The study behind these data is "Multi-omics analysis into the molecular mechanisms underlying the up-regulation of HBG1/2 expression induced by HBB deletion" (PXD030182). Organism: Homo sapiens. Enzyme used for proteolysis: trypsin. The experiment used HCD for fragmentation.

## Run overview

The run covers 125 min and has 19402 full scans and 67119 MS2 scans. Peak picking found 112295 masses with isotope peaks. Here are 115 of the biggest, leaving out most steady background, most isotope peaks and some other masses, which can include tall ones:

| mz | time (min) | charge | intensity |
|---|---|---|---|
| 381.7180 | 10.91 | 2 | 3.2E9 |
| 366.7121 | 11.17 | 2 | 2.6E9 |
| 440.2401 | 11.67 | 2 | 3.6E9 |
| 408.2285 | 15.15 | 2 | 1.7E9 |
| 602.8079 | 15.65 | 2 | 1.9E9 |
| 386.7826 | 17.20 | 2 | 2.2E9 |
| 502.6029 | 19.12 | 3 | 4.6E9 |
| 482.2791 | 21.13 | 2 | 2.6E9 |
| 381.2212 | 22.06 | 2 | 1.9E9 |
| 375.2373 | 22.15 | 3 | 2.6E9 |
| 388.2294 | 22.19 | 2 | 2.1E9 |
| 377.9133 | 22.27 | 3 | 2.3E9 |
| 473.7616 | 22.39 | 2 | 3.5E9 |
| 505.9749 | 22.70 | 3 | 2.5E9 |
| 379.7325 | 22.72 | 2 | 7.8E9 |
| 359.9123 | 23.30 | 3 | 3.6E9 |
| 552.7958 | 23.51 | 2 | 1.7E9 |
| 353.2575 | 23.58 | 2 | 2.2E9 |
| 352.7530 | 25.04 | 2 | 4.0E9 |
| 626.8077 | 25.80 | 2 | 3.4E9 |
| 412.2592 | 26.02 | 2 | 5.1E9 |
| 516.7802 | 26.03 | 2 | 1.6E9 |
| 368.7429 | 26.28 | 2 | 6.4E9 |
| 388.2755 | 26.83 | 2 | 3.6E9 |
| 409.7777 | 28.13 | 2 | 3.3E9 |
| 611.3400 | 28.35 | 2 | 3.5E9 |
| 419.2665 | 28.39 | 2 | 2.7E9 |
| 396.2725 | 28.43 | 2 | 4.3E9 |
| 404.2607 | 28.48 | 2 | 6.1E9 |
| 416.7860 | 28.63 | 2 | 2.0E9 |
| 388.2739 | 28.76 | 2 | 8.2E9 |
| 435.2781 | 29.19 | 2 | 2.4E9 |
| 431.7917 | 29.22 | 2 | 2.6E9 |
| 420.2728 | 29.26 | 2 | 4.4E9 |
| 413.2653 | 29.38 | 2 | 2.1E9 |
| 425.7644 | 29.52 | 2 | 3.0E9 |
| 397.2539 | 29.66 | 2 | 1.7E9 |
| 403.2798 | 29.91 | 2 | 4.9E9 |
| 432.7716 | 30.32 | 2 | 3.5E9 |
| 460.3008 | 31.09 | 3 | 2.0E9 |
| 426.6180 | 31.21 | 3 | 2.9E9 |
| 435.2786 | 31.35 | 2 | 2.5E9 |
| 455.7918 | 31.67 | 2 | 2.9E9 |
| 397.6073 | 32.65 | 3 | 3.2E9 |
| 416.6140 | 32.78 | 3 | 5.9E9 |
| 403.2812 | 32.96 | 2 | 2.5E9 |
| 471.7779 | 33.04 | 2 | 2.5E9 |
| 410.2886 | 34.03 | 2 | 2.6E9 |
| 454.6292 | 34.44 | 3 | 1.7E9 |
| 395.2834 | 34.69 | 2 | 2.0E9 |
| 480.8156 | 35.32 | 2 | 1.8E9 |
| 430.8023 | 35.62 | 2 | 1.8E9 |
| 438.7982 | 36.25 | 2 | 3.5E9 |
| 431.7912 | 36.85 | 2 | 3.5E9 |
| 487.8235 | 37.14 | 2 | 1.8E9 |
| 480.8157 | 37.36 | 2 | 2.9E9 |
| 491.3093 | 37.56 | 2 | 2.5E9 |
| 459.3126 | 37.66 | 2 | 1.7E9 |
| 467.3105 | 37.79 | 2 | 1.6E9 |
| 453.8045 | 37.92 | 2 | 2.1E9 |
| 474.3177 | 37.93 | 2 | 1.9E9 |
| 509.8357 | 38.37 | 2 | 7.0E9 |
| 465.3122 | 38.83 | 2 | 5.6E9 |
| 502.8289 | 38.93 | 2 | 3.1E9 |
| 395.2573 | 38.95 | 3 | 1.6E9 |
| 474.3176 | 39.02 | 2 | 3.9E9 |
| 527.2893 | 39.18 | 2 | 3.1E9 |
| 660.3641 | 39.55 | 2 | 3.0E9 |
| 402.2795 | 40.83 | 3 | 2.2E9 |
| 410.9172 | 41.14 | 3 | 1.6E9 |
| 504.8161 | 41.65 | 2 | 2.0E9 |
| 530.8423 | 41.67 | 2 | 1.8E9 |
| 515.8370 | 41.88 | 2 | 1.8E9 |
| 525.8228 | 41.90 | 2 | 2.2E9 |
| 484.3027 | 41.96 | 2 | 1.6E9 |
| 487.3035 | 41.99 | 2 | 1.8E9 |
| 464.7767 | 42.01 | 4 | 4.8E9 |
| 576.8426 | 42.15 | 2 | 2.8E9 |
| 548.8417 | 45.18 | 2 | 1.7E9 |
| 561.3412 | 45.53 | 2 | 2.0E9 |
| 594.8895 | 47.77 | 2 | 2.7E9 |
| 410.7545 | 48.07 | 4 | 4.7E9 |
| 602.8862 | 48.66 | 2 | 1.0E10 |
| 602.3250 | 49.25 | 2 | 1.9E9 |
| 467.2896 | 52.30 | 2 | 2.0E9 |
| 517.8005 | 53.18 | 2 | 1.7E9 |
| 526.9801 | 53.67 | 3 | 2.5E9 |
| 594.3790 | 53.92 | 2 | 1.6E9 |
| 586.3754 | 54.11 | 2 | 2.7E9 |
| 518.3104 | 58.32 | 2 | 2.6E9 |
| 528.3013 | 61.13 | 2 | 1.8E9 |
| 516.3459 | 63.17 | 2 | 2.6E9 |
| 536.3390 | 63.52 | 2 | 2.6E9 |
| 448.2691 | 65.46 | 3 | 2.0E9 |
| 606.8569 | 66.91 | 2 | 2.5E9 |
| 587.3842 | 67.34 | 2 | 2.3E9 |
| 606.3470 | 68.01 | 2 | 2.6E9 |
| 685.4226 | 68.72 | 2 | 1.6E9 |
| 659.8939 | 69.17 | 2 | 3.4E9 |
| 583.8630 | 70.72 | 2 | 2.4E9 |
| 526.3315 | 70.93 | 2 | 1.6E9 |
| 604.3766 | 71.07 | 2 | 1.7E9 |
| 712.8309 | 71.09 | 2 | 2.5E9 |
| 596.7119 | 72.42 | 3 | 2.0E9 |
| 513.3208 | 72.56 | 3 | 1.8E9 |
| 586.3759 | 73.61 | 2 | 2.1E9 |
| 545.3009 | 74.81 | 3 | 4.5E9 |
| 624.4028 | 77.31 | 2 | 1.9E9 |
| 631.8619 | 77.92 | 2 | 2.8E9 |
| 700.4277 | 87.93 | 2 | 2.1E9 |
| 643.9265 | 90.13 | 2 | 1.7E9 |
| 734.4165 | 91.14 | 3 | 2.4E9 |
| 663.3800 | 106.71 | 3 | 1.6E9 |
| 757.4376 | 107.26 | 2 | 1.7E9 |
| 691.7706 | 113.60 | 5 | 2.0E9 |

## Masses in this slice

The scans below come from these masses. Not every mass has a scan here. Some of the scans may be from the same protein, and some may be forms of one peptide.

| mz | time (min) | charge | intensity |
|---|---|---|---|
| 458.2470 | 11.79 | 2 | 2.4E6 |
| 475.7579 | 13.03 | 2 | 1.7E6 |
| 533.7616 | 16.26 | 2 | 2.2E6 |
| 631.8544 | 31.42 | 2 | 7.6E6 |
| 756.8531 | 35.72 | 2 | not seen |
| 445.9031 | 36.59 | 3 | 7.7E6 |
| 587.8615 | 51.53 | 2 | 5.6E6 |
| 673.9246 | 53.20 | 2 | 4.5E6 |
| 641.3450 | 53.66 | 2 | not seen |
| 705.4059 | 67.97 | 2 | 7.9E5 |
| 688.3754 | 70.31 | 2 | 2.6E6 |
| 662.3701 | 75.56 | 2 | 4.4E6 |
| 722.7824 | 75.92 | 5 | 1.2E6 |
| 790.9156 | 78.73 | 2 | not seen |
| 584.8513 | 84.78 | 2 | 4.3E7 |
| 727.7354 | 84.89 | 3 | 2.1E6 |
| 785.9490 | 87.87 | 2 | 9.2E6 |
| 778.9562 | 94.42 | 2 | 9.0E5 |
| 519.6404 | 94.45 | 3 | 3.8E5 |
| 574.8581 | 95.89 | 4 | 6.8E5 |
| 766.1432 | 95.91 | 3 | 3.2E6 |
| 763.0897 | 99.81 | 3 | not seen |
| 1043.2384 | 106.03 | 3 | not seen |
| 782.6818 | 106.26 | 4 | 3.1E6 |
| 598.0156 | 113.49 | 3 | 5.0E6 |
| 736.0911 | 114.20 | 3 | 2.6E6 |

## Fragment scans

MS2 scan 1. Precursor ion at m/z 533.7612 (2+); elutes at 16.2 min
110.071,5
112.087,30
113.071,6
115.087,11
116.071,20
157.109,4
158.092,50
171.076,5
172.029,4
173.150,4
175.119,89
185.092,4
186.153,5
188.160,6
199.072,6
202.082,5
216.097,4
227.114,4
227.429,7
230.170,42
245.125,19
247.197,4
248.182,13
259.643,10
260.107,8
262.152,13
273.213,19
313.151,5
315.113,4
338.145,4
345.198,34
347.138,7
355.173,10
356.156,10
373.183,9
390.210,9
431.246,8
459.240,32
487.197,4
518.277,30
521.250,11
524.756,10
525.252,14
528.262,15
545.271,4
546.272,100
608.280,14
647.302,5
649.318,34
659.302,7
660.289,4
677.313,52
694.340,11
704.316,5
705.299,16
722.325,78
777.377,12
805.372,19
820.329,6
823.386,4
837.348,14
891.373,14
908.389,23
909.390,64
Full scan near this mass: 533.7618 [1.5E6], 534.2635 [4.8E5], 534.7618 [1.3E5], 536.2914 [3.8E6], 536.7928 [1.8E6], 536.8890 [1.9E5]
Potential peptides:
1. [+229.1629]-DNSMQSR (prob. 99%)
Annotated peaks: y1 = 175.12; y2 = 262.15; y3 = 390.21; y4 = 521.25; y5 = 608.28; y6 = 722.33; b1 = 345.20; b2 = 459.24; b3 = 546.27; b4 = 677.31; b5 = 805.37; y1-H2O = 157.11; y1-NH3 = 158.09; y2-NH3 = 245.13; y3-NH3 = 373.18; y6-H2O = 704.32; y6-NH3 = 705.30; b3-H2O = 528.26; b4-H2O = 659.30; b4-NH3 = 660.29; a2 = 431.25; a3 = 518.28; a4 = 649.32; a5 = 777.38; parent-H2O^2+ = 524.76; parent-NH3^2+ = 525.25; internal NS = 202.08; internal QS = 216.10; internal MQ = 260.11; internal SMQ = 347.14; Imm-R-NH3 = 112.09; intact tag = 230.17

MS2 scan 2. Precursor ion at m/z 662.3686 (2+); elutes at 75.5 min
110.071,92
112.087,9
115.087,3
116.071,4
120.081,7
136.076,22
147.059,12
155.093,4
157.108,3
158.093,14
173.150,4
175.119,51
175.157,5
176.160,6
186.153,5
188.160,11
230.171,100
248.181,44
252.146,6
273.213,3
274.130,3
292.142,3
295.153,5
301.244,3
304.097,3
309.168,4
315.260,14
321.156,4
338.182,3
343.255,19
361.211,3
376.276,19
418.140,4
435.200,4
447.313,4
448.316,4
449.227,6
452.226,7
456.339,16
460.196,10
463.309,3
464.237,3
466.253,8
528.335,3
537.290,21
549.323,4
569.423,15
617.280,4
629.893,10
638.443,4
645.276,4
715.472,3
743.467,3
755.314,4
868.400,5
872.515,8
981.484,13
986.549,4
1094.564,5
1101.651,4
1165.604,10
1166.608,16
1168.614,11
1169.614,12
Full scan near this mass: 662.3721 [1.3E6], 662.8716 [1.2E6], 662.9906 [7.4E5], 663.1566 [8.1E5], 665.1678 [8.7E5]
Potential peptides:
1. [+229.1629]-ILLC[+71.0371]ENYR (prob. 90%)
Annotated peaks: y1 = 175.12; y2 = 338.18; y3 = 452.23; y5 = 755.31; y6 = 868.40; y7 = 981.48; b1 = 343.26; b2 = 456.34; b3 = 569.42; b4 = 743.47; b5 = 872.52; b6 = 986.55; y1-H2O = 157.11; y1-NH3 = 158.09; y2-NH3 = 321.16; y3-NH3 = 435.20; a1 = 315.26; a4 = 715.47; internal C[+71.0371]EN = 418.14; Imm-R-NH3 = 112.09; Imm-Y = 136.08; intact tag = 230.17

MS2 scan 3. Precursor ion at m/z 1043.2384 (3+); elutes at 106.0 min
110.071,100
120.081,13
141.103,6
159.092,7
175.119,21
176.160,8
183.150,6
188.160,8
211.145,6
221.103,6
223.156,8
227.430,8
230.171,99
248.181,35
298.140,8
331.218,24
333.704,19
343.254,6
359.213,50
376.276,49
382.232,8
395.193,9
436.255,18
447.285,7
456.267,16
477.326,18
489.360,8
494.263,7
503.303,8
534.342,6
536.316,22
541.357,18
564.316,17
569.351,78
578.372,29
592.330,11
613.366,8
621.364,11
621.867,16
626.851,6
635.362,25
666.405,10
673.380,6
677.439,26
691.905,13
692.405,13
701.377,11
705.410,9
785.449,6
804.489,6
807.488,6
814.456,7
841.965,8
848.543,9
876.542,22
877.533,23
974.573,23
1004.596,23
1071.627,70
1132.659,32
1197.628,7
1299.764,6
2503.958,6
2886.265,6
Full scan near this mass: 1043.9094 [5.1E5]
Potential peptides:
1. [+229.1629]-EPLPPIQQHIWNM[+15.9949]LNPPAEVTTK[+229.1629] (prob. 99%)
Annotated peaks: y1 = 376.28; y2 = 477.33; y3 = 578.37; y4 = 677.44; y7 = 974.57; y8 = 1071.63; y8^2+ = 536.32; b1 = 359.21; b2 = 456.27; b3 = 569.35; b4 = 666.41; b6 = 876.54; b7 = 1004.60; b8 = 1132.66; b9^2+ = 635.36; b10^2+ = 691.91; b12^2+ = 841.97; b9-NH3^2+ = 626.85; a1 = 331.22; a3 = 541.36; a6 = 848.54; internal PL-CO = 183.15; internal PL = 211.15; internal PAE = 298.14; internal PPAE = 395.19; internal PPIQ = 436.26; internal PPAEV = 494.26; internal PPIQQ = 564.32; internal PPIQQH = 701.38; Imm-H = 110.07; Imm-W = 159.09; intact tag = 230.17; b10^2+ isotope = 692.41

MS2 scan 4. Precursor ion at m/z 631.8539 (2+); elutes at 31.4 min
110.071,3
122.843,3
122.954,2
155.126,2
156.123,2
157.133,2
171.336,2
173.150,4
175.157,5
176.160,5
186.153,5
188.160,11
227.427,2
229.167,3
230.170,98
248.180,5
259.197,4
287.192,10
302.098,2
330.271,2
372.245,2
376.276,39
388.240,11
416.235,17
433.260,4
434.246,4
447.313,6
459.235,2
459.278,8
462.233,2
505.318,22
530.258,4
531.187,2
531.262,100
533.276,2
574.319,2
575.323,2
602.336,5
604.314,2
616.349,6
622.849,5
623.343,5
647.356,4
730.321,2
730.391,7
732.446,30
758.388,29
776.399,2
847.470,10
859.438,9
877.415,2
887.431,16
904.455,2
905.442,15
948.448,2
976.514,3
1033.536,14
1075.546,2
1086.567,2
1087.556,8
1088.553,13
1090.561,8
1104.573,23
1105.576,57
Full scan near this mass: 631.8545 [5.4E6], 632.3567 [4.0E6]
Potential peptides:
1. [+229.1629]-GEDVQEK[+229.1629] (prob. 95%)
Annotated peaks: y1 = 376.28; y2 = 505.32; y4 = 732.45; y5 = 847.47; y6 = 976.51; b1 = 287.19; b2 = 416.24; b3 = 531.26; b5 = 758.39; b6 = 887.43; y3-NH3 = 616.35; a1 = 259.20; a2 = 388.24; a5 = 730.39; a6 = 859.44; parent-H2O^2+ = 622.85; parent-NH3^2+ = 623.34; intact tag = 230.17

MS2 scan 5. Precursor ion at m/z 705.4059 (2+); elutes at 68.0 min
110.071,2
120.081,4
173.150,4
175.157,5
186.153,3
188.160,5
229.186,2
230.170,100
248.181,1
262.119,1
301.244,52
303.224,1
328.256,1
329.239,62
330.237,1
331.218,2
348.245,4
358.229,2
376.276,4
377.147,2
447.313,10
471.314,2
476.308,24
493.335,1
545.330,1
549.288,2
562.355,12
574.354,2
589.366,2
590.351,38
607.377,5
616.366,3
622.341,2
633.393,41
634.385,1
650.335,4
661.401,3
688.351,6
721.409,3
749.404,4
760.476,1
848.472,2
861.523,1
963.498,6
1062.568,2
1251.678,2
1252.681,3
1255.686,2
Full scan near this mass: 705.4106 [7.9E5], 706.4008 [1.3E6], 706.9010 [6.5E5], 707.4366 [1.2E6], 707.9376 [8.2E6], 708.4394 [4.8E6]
Potential peptides:
1. [+229.1629]-TW[+31.9898]TVVDAK[+229.1629] (prob. 40%)
Annotated peaks: y1 = 376.28; y2 = 447.31; y5 = 760.48; y6 = 861.52; b1 = 331.22; b2 = 549.29; b3 = 650.34; b4 = 749.40; b5 = 848.47; b6 = 963.50; y7-NH3 = 1062.57; a1 = 303.22; a3 = 622.34; a4 = 721.41; intact tag = 230.17

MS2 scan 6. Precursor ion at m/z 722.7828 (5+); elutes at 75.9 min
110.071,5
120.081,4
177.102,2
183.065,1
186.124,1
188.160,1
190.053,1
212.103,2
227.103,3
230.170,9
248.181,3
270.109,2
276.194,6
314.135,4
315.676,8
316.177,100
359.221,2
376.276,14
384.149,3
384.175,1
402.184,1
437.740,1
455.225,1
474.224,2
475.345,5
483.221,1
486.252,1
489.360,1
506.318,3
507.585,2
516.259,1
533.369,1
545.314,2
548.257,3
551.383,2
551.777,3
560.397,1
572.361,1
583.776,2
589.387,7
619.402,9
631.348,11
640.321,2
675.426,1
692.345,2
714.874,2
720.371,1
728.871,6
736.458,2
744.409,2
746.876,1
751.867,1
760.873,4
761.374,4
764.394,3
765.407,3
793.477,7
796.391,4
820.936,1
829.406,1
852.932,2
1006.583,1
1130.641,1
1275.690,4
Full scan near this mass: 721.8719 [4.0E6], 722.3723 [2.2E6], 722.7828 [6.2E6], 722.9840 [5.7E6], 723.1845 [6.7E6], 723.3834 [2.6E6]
Potential peptides:
1. [+229.1629]-SSMITSLEGLGTDNVFSLHEDNHYRISK[+229.1629] isolated at M+1 (prob. 55%)
2. [+229.1629]-NK[+229.1629]DSGSDTASAIIPSTTPSVDSDDESVVK[+229.1629] (prob. 15%)
The fragments do not clearly separate these candidates.
Annotated peaks for the first candidate: y1 = 376.28; y8^2+ = 631.35; y10^2+ = 764.39; y11^2+ = 820.94; Imm-H = 110.07; Imm-F = 120.08; intact tag = 230.17

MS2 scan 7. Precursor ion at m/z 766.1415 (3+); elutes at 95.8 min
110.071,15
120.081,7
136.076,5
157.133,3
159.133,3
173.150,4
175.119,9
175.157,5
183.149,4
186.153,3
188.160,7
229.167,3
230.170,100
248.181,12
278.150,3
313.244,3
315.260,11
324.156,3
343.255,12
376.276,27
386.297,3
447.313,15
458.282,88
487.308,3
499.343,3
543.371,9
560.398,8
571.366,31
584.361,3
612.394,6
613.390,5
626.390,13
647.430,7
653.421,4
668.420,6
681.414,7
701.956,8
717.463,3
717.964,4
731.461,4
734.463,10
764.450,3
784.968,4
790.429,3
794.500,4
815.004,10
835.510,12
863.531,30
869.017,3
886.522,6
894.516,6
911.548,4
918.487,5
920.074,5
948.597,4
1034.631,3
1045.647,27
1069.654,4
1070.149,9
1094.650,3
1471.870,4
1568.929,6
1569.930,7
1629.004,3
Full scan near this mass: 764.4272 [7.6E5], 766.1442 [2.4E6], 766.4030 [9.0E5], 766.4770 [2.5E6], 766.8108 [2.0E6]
Potential peptides:
1. [+229.1629]-LDLPPEK[+229.1629]PLTSSLAK[+229.1629] (prob. 99%)
Annotated peaks: y1 = 376.28; y2 = 447.31; y3 = 560.40; y4 = 647.43; y5 = 734.46; y6 = 835.51; y7 = 948.60; y8 = 1045.65; y9^2+ = 701.96; y11 = 1629.00; y11^2+ = 815.00; y12^2+ = 863.53; y13^2+ = 920.07; b1 = 343.26; b2 = 458.28; b3 = 571.37; b4 = 668.42; b6 = 894.52; b7^2+ = 626.39; b9^2+ = 731.46; b12^2+ = 869.02; a1 = 315.26; a3 = 543.37; internal PPE = 324.16; internal EK[+229.1629] = 487.31; internal PEK[+229.1629] = 584.36; internal PPEK[+229.1629] = 681.41; internal PEK[+229.1629]PL = 794.50; intact tag = 230.17

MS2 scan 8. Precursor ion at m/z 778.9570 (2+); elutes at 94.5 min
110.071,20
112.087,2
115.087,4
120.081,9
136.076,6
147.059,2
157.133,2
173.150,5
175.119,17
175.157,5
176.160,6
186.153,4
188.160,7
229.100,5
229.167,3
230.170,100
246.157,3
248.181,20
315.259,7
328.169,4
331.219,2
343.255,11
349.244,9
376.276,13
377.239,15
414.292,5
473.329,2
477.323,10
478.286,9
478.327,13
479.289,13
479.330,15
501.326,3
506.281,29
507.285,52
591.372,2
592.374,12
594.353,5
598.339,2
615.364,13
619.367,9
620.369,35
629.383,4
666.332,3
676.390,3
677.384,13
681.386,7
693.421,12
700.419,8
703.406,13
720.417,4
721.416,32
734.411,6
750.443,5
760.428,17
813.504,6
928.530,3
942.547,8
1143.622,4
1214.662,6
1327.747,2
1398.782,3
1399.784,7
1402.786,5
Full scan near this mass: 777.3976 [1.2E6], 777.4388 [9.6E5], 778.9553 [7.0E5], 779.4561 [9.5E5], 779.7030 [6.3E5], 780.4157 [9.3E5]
Potential peptides:
1. [+229.1629]-LASQALEPMVLR (prob. 90%)
Annotated peaks: y1 = 175.12; y5 = 615.36; y8 = 928.53; y10 = 1143.62; y11 = 1214.66; b1 = 343.26; b2 = 414.29; b3 = 501.33; b4 = 629.38; b5 = 700.42; b6 = 813.50; b7 = 942.55; y5-NH3 = 598.34; a1 = 315.26; a3 = 473.33; Imm-R-NH3 = 112.09; intact tag = 230.17

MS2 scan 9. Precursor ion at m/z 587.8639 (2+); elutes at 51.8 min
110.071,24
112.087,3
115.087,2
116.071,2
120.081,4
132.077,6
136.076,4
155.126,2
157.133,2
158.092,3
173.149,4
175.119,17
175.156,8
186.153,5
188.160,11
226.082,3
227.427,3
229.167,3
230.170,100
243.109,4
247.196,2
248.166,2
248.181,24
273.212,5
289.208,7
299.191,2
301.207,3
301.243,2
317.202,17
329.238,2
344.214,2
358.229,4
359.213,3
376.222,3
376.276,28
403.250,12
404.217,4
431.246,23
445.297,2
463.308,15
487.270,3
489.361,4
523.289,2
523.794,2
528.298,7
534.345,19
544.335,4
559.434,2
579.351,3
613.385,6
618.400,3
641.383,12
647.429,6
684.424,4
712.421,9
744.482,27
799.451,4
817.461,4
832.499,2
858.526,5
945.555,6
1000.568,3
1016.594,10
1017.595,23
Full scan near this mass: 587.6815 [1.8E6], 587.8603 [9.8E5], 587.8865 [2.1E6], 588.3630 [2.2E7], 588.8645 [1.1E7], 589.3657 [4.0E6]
Potential peptides:
1. [+229.1629]-SNPLASK[+229.1629] (prob. 99%)
Annotated peaks: y1 = 376.28; y2 = 463.31; y3 = 534.35; y4 = 647.43; y5 = 744.48; y6 = 858.53; b1 = 317.20; b2 = 431.25; b3 = 528.30; b4 = 641.38; b5 = 712.42; b6 = 799.45; y2-H2O = 445.30; a1 = 289.21; a2 = 403.25; a4 = 613.39; a5 = 684.42; parent-NH3^2+ = 579.35; intact tag = 230.17

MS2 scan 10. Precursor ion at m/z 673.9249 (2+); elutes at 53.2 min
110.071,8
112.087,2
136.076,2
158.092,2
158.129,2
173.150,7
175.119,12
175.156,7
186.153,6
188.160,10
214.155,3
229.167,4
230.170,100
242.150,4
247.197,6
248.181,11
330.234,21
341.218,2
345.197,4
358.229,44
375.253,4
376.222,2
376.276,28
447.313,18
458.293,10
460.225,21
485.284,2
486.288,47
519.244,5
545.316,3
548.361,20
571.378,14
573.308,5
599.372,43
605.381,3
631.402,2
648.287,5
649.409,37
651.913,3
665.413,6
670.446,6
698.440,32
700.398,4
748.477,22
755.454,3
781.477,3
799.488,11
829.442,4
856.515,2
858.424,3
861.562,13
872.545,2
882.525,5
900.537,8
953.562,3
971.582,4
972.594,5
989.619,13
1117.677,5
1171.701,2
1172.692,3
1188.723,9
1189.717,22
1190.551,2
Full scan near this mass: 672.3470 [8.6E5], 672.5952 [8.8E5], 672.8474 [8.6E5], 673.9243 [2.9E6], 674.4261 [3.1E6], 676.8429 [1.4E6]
Potential peptides:
1. [+229.1629]-QQLVTTAK[+229.1629] (prob. 99%)
Annotated peaks: y1 = 376.28; y2 = 447.31; y3 = 548.36; y4 = 649.41; y5 = 748.48; y6 = 861.56; y7 = 989.62; b1 = 358.23; b2 = 486.29; b3 = 599.37; b4 = 698.44; b5 = 799.49; b6 = 900.54; b7 = 971.58; y4-H2O = 631.40; y7-NH3 = 972.59; b5-H2O = 781.48; b6-H2O = 882.53; b7-H2O = 953.56; a1 = 330.23; a2 = 458.29; a3 = 571.38; a4 = 670.45; a6 = 872.55; parent-NH3^2+ = 665.41; internal QL-CO = 214.16; internal QL = 242.15; internal QLV = 341.22; intact tag = 230.17

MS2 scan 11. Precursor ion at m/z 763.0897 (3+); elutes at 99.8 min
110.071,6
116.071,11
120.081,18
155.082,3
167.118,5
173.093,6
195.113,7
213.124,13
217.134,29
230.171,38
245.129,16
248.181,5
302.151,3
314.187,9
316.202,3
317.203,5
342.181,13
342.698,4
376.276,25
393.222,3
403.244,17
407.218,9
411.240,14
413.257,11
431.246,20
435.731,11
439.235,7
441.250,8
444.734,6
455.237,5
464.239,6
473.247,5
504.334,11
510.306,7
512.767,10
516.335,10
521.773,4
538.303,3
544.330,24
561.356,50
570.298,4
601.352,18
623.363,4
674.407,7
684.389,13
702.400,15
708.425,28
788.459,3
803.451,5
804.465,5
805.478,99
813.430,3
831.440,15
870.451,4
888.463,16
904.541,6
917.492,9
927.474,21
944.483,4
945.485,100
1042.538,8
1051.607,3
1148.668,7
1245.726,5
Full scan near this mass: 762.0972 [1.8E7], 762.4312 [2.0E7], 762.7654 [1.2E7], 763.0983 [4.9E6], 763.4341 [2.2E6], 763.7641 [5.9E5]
Potential peptides:
1. [+229.1629]-SNIGTEGGPPPFVPFGQK[+229.1629] (prob. 99%)
Annotated peaks: y1 = 376.28; y2 = 504.33; y3 = 561.36; y4 = 708.43; y5 = 805.48; y5^2+ = 403.24; y6 = 904.54; y7 = 1051.61; y8 = 1148.67; y9 = 1245.73; y9^2+ = 623.36; b1 = 317.20; b2 = 431.25; b3 = 544.33; b4 = 601.35; b5 = 702.40; b6 = 831.44; b7 = 888.46; b8 = 945.49; b9 = 1042.54; y5-NH3 = 788.46; b5-H2O = 684.39; b6-H2O = 813.43; b7-H2O = 870.45; b8-H2O = 927.47; a3 = 516.34; a5 = 674.41; a6 = 803.45; a8 = 917.49; internal GP = 155.08; internal PP-CO = 167.12; internal PP = 195.11; internal PF-CO = 217.13; internal PF = 245.13; internal PFG = 302.15; internal PPF = 342.18; internal PPPF = 439.24; internal PPFV = 441.25; internal PPPFV = 538.30; Imm-F = 120.08; intact tag = 230.17

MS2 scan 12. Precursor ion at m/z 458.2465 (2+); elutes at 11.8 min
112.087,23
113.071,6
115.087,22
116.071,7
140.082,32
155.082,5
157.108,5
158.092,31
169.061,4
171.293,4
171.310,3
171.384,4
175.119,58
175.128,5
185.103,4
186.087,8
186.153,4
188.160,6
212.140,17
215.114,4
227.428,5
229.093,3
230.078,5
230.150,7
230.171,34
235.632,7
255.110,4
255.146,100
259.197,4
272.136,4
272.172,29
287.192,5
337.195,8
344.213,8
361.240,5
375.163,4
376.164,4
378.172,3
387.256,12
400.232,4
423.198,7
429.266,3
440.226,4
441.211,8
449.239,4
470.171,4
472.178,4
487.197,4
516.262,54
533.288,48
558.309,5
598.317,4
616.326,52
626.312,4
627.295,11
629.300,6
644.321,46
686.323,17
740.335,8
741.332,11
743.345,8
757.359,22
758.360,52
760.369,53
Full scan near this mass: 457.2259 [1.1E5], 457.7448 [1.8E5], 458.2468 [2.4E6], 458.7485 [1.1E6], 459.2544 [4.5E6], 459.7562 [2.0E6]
Potential peptides:
1. [+229.1629]-GGDGQPR (prob. 90%)
Annotated peaks: y1 = 175.12; y2 = 272.17; y3 = 400.23; y6 = 629.30; b1 = 287.19; b2 = 344.21; b4 = 516.26; b5 = 644.32; y1-H2O = 157.11; y1-NH3 = 158.09; y2-NH3 = 255.15; y4-NH3 = 440.23; b5-H2O = 626.31; b5-NH3 = 627.30; a1 = 259.20; a5 = 616.33; parent-H2O^2+ = 449.24; internal GDG = 230.08; Imm-R-NH3 = 112.09; intact tag = 230.17

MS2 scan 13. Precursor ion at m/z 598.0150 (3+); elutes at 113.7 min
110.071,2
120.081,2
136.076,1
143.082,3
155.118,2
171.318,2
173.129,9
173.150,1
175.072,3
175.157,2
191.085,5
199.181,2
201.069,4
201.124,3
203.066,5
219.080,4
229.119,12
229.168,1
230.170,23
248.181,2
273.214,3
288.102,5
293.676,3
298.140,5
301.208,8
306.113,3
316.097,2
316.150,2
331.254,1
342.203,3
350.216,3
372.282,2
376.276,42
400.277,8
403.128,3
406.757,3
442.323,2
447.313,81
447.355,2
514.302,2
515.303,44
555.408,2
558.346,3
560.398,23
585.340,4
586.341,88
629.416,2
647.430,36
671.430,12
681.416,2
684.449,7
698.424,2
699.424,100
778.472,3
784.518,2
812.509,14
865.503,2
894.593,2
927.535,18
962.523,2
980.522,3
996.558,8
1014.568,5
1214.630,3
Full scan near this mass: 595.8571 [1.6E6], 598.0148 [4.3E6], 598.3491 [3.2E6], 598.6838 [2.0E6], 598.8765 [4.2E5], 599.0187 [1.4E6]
Potential peptides:
1. [+229.1629]-AVDALIDSMSLAK[+229.1629] (prob. 99%)
Annotated peaks: y1 = 376.28; y2 = 447.31; y3 = 560.40; y4 = 647.43; y5 = 778.47; y6 = 865.50; y7 = 980.52; b1 = 301.21; b2 = 400.28; b3 = 515.30; b4 = 586.34; b5 = 699.42; b6 = 812.51; b7 = 927.54; b8 = 1014.57; y4-H2O = 629.42; y7-H2O = 962.52; b5-H2O = 681.42; b8-H2O = 996.56; b10-H2O = 1214.63; a1 = 273.21; a2 = 372.28; a4 = 558.35; a5 = 671.43; a6 = 784.52; internal SL-CO = 173.13; internal DS-CO = 175.07; internal SM-CO = 191.09; internal SM-H2O = 201.07; internal SL = 201.12; internal DS = 203.07; internal SM = 219.08; internal ID = 229.12; internal SMS-H2O = 288.10; internal IDS-H2O = 298.14; internal SMS = 306.11; internal IDS = 316.15; internal LID = 342.20; intact tag = 230.17

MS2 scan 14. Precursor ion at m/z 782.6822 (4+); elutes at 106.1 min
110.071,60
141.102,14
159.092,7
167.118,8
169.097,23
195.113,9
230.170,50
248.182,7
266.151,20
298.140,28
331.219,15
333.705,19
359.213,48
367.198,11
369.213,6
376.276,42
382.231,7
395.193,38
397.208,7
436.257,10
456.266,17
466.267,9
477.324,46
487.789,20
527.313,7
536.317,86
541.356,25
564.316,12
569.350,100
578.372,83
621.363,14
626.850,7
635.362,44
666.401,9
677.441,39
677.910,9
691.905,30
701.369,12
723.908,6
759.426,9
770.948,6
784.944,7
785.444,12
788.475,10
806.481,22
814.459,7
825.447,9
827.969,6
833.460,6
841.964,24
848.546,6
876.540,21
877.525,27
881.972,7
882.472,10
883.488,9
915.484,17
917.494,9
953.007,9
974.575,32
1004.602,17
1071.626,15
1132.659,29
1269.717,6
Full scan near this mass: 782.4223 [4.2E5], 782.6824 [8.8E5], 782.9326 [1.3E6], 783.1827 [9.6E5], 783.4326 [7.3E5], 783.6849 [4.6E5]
Same neutral mass as scan 3, at another charge and at about the same time. The peaks in common include scan 3's b12^2+, y1, y2, y3, y4, y7, y8 and y8^2+.
Potential peptides:
1. [+229.1629]-EPLPPIQQHIWNM[+15.9949]LNPPAEVTTK[+229.1629] (prob. 99%)
Annotated peaks: y1 = 376.28; y2 = 477.32; y3 = 578.37; y4 = 677.44; y5 = 806.48; y6 = 877.53; y7 = 974.58; y7^2+ = 487.79; y8 = 1071.63; y8^2+ = 536.32; b1 = 359.21; b2 = 456.27; b3 = 569.35; b4 = 666.40; b6 = 876.54; b7 = 1004.60; b8 = 1132.66; b9 = 1269.72; b9^2+ = 635.36; b10^2+ = 691.91; b11^2+ = 784.94; b12^2+ = 841.96; b13^2+ = 915.48; y5-H2O = 788.48; y8-H2O^2+ = 527.31; b9-NH3^2+ = 626.85; b12-NH3^2+ = 833.46; a1 = 331.22; a3 = 541.36; a6 = 848.55; internal PA-CO = 141.10; internal PP-CO = 167.12; internal PA = 169.10; internal PP = 195.11; internal PPA = 266.15; internal PAE = 298.14; internal PPAE = 395.19; internal PAEV = 397.21; internal PPIQ = 436.26; internal PPIQQ = 564.32; internal PPIQQH = 701.37; Imm-H = 110.07; Imm-W = 159.09; intact tag = 230.17; b11^2+ isotope = 785.44

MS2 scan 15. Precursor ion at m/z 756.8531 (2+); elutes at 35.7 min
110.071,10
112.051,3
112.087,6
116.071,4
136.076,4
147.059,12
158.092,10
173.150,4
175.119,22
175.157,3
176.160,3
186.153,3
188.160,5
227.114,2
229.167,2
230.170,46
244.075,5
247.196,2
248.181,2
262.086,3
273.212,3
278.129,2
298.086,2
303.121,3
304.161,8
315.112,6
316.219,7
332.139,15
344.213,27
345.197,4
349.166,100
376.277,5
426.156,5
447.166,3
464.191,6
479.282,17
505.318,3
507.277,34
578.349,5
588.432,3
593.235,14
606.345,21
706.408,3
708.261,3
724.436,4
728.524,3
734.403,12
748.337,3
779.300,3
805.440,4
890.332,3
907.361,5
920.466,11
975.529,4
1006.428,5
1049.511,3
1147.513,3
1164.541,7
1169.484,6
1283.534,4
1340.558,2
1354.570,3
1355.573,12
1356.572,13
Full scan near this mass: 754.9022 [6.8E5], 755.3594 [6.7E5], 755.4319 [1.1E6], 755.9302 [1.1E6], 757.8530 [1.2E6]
Potential peptides:
1. [+229.1629]-NYVQADEDC[+71.0371]R (prob. 90%)
Annotated peaks: y1 = 175.12; y2 = 349.17; y3 = 464.19; y4 = 593.24; y5 = 708.26; y6 = 779.30; y7 = 907.36; y8 = 1006.43; y9 = 1169.48; b1 = 344.21; b2 = 507.28; b3 = 606.35; b4 = 734.40; b5 = 805.44; b6 = 920.47; b7 = 1049.51; b8 = 1164.54; y1-NH3 = 158.09; y2-NH3 = 332.14; y3-NH3 = 447.17; y7-NH3 = 890.33; b8-NH3 = 1147.51; a1 = 316.22; a2 = 479.28; a3 = 578.35; a4 = 706.41; parent-NH3^2+ = 748.34; Imm-R-NH3 = 112.09; Imm-Y = 136.08; intact tag = 230.17

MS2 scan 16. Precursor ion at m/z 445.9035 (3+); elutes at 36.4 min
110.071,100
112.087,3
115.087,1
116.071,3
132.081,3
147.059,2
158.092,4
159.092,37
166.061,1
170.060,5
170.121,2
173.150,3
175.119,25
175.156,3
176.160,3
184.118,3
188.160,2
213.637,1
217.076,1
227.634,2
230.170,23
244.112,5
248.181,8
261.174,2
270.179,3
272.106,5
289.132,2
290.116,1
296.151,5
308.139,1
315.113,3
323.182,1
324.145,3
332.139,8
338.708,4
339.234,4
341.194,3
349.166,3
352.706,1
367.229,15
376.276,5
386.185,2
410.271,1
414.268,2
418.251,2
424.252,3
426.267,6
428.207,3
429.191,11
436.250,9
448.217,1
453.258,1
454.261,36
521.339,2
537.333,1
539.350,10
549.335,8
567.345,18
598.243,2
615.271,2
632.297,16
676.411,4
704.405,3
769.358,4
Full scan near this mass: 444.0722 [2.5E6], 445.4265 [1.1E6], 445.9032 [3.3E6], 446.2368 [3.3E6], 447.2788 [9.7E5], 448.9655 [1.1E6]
Potential peptides:
1. [+229.1629]-HSIHWPC[+71.0371]R (prob. 90%)
Annotated peaks: y1 = 175.12; y2 = 349.17; y4 = 632.30; y5 = 769.36; b1 = 367.23; b1^2+ = 184.12; b2 = 454.26; b2^2+ = 227.63; b3 = 567.35; b4 = 704.41; b4^2+ = 352.71; y1-NH3 = 158.09; y2-NH3 = 332.14; y3-H2O = 428.21; y3-NH3 = 429.19; y4-NH3 = 615.27; y4-NH3^2+ = 308.14; b2-H2O = 436.25; b3-H2O = 549.34; a1 = 339.23; a2 = 426.27; a3 = 539.35; a4 = 676.41; internal PC[+71.0371]-CO = 244.11; internal PC[+71.0371] = 272.11; internal HW-CO = 296.15; internal HW = 324.15; Imm-H = 110.07; Imm-R-NH3 = 112.09; Imm-W = 159.09; intact tag = 230.17

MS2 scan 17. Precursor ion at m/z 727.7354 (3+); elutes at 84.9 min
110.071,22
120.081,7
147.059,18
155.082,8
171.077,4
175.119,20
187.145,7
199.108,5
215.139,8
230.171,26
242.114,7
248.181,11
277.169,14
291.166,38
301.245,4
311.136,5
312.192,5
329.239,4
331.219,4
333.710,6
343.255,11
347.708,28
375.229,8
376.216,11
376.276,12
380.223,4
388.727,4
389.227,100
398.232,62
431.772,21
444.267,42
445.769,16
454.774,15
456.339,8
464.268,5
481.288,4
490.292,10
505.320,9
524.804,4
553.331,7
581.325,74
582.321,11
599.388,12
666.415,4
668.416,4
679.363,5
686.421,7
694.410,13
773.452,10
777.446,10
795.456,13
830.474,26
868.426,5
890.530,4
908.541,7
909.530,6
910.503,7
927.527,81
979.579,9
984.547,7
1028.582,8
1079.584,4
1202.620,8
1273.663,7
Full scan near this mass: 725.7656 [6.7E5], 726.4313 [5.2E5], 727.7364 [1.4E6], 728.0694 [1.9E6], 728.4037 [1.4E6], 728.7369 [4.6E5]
Potential peptides:
1. [+229.1629]-VDHLTLAC[+71.0371]TPGSSPTLLR (prob. 90%)
Annotated peaks: y1 = 175.12; y5 = 599.39; y6 = 686.42; y7 = 773.45; y8 = 830.47; y9 = 927.53; y9^2+ = 464.27; y10 = 1028.58; y11 = 1202.62; y12 = 1273.66; b1 = 329.24; b2 = 444.27; b3 = 581.33; b3^2+ = 291.17; b4 = 694.41; b4^2+ = 347.71; b5 = 795.46; b5^2+ = 398.23; b6 = 908.54; b6^2+ = 454.77; b7 = 979.58; b7^2+ = 490.29; y6-H2O = 668.42; y9-NH3 = 910.50; b5-H2O = 777.45; b5-H2O^2+ = 389.23; b6-H2O = 890.53; b6-H2O^2+ = 445.77; b7-H2O^2+ = 481.29; a1 = 301.25; a3 = 553.33; a4 = 666.42; internal PG = 155.08; internal LT-CO = 187.15; internal TP = 199.11; internal LT = 215.14; internal PGS = 242.11; internal PTL = 312.19; Imm-H = 110.07; intact tag = 230.17

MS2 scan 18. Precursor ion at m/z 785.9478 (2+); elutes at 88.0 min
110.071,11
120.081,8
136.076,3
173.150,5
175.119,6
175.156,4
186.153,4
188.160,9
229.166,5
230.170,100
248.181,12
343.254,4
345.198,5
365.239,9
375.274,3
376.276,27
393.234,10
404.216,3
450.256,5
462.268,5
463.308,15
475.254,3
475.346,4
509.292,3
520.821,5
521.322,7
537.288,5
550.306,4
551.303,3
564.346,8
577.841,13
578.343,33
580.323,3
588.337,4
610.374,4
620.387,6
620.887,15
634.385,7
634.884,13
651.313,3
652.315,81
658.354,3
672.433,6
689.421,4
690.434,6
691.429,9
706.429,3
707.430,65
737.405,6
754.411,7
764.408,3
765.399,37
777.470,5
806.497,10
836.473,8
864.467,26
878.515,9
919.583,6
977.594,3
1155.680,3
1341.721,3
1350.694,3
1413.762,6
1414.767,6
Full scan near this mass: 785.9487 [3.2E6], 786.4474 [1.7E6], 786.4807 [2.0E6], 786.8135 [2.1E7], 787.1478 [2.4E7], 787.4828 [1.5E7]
Potential peptides:
1. [+229.1629]-YGSDIVPFSK[+229.1629] (prob. 99%)
Annotated peaks: y1 = 376.28; y2 = 463.31; y3 = 610.37; y4 = 707.43; y5 = 806.50; y6 = 919.58; b1 = 393.23; b2 = 450.26; b3 = 537.29; b4 = 652.32; b5 = 765.40; b6 = 864.47; y4-H2O = 689.42; a1 = 365.24; a3 = 509.29; a5 = 737.41; a6 = 836.47; Imm-F = 120.08; Imm-Y = 136.08; intact tag = 230.17
Further peaks fit a co-eluting peptide: [+229.1629]-DLK[+229.1629]PENILVTSGGTVK[+229.1629]/3 at m/z 786.81, with y2 = 475.35; y5 = 690.43; y6 = 777.47; y7 = 878.52; b6 = 1155.68

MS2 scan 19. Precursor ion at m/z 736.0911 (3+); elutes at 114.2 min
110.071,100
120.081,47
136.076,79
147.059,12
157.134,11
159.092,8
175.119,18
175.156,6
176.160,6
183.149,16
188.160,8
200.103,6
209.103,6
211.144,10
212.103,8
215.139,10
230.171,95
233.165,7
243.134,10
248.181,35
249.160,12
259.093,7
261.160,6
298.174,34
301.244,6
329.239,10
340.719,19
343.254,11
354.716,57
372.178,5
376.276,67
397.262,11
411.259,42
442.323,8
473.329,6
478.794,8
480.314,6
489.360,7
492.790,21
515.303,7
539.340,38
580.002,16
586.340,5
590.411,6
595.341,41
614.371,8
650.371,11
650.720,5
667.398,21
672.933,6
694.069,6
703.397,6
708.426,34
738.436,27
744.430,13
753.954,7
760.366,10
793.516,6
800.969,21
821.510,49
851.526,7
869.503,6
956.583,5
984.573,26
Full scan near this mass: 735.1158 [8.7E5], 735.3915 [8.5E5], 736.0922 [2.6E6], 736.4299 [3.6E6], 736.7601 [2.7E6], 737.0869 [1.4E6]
Potential peptides:
1. [+229.1629]-LHDLLYIEEIAQYK[+229.1629] (prob. 99%)
Annotated peaks: y1 = 376.28; y2 = 539.34; y3 = 667.40; y4 = 738.44; y5 = 851.53; b1 = 343.25; b2 = 480.31; b3 = 595.34; b3^2+ = 298.17; b4 = 708.43; b4^2+ = 354.72; b5 = 821.51; b5^2+ = 411.26; b6 = 984.57; b6^2+ = 492.79; y3-NH3 = 650.37; a5 = 793.52; a6 = 956.58; internal AQ = 200.10; internal IE-CO = 215.14; internal IE = 243.13; internal EE = 259.09; internal IEE = 372.18; Imm-H = 110.07; Imm-Y = 136.08; intact tag = 230.17

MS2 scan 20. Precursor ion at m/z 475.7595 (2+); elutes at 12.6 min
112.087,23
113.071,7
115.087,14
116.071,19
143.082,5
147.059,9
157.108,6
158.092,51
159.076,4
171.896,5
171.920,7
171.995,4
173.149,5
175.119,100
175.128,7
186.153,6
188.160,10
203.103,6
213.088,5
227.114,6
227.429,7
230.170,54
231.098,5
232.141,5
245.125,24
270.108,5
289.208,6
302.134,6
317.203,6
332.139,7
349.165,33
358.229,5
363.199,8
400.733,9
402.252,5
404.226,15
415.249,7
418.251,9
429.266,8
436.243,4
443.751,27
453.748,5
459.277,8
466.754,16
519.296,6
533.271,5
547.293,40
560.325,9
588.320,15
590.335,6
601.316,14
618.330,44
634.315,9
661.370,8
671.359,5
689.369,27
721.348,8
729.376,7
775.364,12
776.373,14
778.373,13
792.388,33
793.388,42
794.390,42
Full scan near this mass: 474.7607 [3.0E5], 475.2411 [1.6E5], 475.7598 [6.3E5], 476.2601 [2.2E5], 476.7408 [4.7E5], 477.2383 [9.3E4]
Potential peptides:
1. [+229.1629]-STEAASR (prob. 98%)
Annotated peaks: y1 = 175.12; y4 = 404.23; y5 = 533.27; y6 = 634.32; b1 = 317.20; b2 = 418.25; b3 = 547.29; b4 = 618.33; b5 = 689.37; y1-H2O = 157.11; y1-NH3 = 158.09; y2-NH3 = 245.13; b5-H2O = 671.36; a1 = 289.21; a3 = 519.30; a4 = 590.34; a5 = 661.37; parent-H2O^2+ = 466.75; internal TEA = 302.13; Imm-R-NH3 = 112.09; intact tag = 230.17

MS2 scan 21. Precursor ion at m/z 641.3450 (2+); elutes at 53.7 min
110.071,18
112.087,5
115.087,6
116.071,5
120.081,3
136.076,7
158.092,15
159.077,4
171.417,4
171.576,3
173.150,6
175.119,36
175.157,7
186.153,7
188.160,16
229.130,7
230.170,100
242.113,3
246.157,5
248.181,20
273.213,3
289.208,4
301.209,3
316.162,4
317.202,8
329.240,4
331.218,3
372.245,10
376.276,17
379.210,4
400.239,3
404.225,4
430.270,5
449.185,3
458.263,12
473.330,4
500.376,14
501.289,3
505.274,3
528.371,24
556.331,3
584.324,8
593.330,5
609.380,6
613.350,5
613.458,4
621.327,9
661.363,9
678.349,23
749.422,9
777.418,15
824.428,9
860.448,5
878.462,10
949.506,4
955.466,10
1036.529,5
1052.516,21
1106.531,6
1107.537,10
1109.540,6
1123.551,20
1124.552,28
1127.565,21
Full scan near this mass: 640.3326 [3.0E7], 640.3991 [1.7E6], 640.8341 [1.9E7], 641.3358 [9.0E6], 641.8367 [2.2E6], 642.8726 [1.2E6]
Potential peptides:
1. [+229.1629]-PMYGVTASAR (prob. 99%)
Annotated peaks: y1 = 175.12; y2 = 246.16; y4 = 404.23; y5 = 505.27; y7 = 661.36; y8 = 824.43; y9 = 955.47; b2 = 458.26; b3 = 621.33; b4 = 678.35; b5 = 777.42; b6 = 878.46; b7 = 949.51; b8 = 1036.53; y1-NH3 = 158.09; y2-NH3 = 229.13; y3-NH3 = 316.16; b6-H2O = 860.45; a2 = 430.27; a3 = 593.33; a5 = 749.42; Imm-R-NH3 = 112.09; Imm-Y = 136.08; intact tag = 230.17

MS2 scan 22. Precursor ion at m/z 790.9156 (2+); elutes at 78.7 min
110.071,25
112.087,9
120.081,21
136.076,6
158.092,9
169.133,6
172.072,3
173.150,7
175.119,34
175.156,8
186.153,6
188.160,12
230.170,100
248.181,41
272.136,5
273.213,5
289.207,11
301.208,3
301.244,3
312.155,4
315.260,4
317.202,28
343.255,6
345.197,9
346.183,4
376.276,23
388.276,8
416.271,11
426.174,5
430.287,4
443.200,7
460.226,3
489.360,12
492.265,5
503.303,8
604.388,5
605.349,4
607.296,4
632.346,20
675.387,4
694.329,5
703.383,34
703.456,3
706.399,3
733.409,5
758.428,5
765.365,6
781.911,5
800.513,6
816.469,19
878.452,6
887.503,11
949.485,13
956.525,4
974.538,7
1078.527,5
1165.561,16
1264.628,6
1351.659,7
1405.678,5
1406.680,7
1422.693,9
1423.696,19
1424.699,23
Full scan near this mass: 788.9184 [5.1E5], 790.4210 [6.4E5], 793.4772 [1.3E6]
Potential peptides:
1. [+229.1629]-SVSEALASFNGNR (prob. 99%)
Annotated peaks: y1 = 175.12; y3 = 346.18; y4 = 460.23; y5 = 607.30; y6 = 694.33; y7 = 765.37; y8 = 878.45; y9 = 949.49; y10 = 1078.53; y11 = 1165.56; y12 = 1264.63; b1 = 317.20; b2 = 416.27; b3 = 503.30; b4 = 632.35; b5 = 703.38; b6 = 816.47; b7 = 887.50; b8 = 974.54; y1-NH3 = 158.09; y2-NH3 = 272.14; y4-NH3 = 443.20; b8-H2O = 956.53; a1 = 289.21; a2 = 388.28; a5 = 675.39; parent-H2O^2+ = 781.91; internal NG = 172.07; Imm-R-NH3 = 112.09; Imm-F = 120.08; intact tag = 230.17

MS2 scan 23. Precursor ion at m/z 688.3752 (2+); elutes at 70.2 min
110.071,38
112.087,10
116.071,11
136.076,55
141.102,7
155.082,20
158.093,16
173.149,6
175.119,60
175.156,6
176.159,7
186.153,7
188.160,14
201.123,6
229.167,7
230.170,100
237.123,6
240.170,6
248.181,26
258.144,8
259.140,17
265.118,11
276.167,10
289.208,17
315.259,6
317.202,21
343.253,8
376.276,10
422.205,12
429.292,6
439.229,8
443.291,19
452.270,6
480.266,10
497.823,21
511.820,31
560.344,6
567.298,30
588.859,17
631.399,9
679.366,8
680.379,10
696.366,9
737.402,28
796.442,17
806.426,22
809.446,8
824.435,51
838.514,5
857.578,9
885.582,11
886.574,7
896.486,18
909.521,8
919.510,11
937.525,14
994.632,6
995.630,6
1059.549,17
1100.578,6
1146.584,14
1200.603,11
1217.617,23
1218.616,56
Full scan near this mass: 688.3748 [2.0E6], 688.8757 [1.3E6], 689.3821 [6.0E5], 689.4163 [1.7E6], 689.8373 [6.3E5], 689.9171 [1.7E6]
Potential peptides:
1. [+229.1629]-SYSLGSIYTR (prob. 99%)
Annotated peaks: y1 = 175.12; y2 = 276.17; y3 = 439.23; y6 = 696.37; y7 = 809.45; y8 = 896.49; y9 = 1059.55; b1 = 317.20; b2 = 480.27; b3 = 567.30; b4 = 680.38; b5 = 737.40; b6 = 824.44; b7 = 937.53; b8 = 1100.58; y1-NH3 = 158.09; y2-NH3 = 259.14; y3-NH3 = 422.21; b6-H2O = 806.43; b7-H2O = 919.51; a1 = 289.21; a2 = 452.27; a6 = 796.44; a7 = 909.52; parent-H2O^2+ = 679.37; internal SL = 201.12; internal YT-CO = 237.12; internal SLG = 258.14; internal YT = 265.12; Imm-R-NH3 = 112.09; Imm-Y = 136.08; intact tag = 230.17

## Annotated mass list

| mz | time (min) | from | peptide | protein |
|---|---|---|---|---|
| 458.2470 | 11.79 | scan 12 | [+229.1629]-GGDGQPR | TDRD3 |
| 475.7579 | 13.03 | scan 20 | [+229.1629]-STEAASR | WDFY3 |
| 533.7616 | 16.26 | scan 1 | [+229.1629]-DNSMQSR | TDRD3 |
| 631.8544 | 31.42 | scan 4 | [+229.1629]-GEDVQEK[+229.1629] | HELZ |
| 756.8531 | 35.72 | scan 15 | [+229.1629]-NYVQADEDC[+71.0371]R | HELZ |
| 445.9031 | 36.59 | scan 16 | [+229.1629]-HSIHWPC[+71.0371]R | XRCC5 |
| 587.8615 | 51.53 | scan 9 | [+229.1629]-SNPLASK[+229.1629] | WDFY3 |
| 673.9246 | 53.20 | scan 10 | [+229.1629]-QQLVTTAK[+229.1629] | HELZ |
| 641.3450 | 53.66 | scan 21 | [+229.1629]-PMYGVTASAR | TREX1 |
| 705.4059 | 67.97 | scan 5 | [+229.1629]-TW[+31.9898]TVVDAK[+229.1629] (only a guess) | XRCC5, if the peptide is right |
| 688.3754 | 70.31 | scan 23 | [+229.1629]-SYSLGSIYTR | TREX1 |
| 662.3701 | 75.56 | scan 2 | [+229.1629]-ILLC[+71.0371]ENYR | HELZ |
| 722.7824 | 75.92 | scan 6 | [+229.1629]-SSMITSLEGLGTDNVFSLHEDNHYRISK[+229.1629] isolated at M+1 (uncertain) | WDFY3, if the peptide is right |
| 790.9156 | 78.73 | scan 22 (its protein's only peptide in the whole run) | [+229.1629]-SVSEALASFNGNR | LIX1L (rests on one peptide) |
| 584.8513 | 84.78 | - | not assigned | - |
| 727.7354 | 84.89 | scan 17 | [+229.1629]-VDHLTLAC[+71.0371]TPGSSPTLLR | HPDL |
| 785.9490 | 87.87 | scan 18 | [+229.1629]-YGSDIVPFSK[+229.1629] | XRCC5 |
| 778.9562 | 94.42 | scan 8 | [+229.1629]-LASQALEPMVLR | WDFY3 |
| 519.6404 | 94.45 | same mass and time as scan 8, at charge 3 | [+229.1629]-LASQALEPMVLR | WDFY3 |
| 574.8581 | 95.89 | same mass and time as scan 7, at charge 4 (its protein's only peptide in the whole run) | [+229.1629]-LDLPPEK[+229.1629]PLTSSLAK[+229.1629] | BRD7 (rests on one peptide) |
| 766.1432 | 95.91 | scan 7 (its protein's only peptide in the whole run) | [+229.1629]-LDLPPEK[+229.1629]PLTSSLAK[+229.1629] | BRD7 (rests on one peptide) |
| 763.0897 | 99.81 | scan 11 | [+229.1629]-SNIGTEGGPPPFVPFGQK[+229.1629] | TDRD3 |
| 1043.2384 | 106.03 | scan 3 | [+229.1629]-EPLPPIQQHIWNM[+15.9949]LNPPAEVTTK[+229.1629] | XRCC5 |
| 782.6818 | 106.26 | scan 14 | [+229.1629]-EPLPPIQQHIWNM[+15.9949]LNPPAEVTTK[+229.1629] | XRCC5 |
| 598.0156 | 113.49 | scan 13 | [+229.1629]-AVDALIDSMSLAK[+229.1629] | XRCC5 |
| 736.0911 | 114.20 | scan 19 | [+229.1629]-LHDLLYIEEIAQYK[+229.1629] | HELZ |

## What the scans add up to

- Scans 1, 11 and 12: 3 peptides of Tudor domain-containing protein 3 (TDRD3, Q9H7E2). These scans cover residues 80-97, 407-413 and 628-634 of its 651 residues.
- Scans 2, 4, 10, 15 and 19: 5 peptides of Probable helicase with zinc finger domain (HELZ, P42694). These scans cover residues 72-81, 397-404, 460-473, 860-867 and 907-913 of its 1942 residues.
- Scans 3, 13, 14, 16 and 18: 4 peptides of X-ray repair cross-complementing protein 5 (XRCC5, P13010). These scans cover residues 243-250, 316-325, 453-465 and 503-525 of its 732 residues. Scan 5 may belong here too.
- Scans 8, 9 and 20: 3 peptides of WD repeat and FYVE domain-containing protein 3 (WDFY3, Q8IZQ1). These scans cover residues 100-106, 930-941 and 1440-1446 of its 3526 residues. Scan 6 may belong here too.
- Scans 21 and 23: 2 peptides of Three-prime repair exonuclease 1 (TREX1, Q9NSU2). These scans cover residues 176-185 and 231-240 of its 314 residues.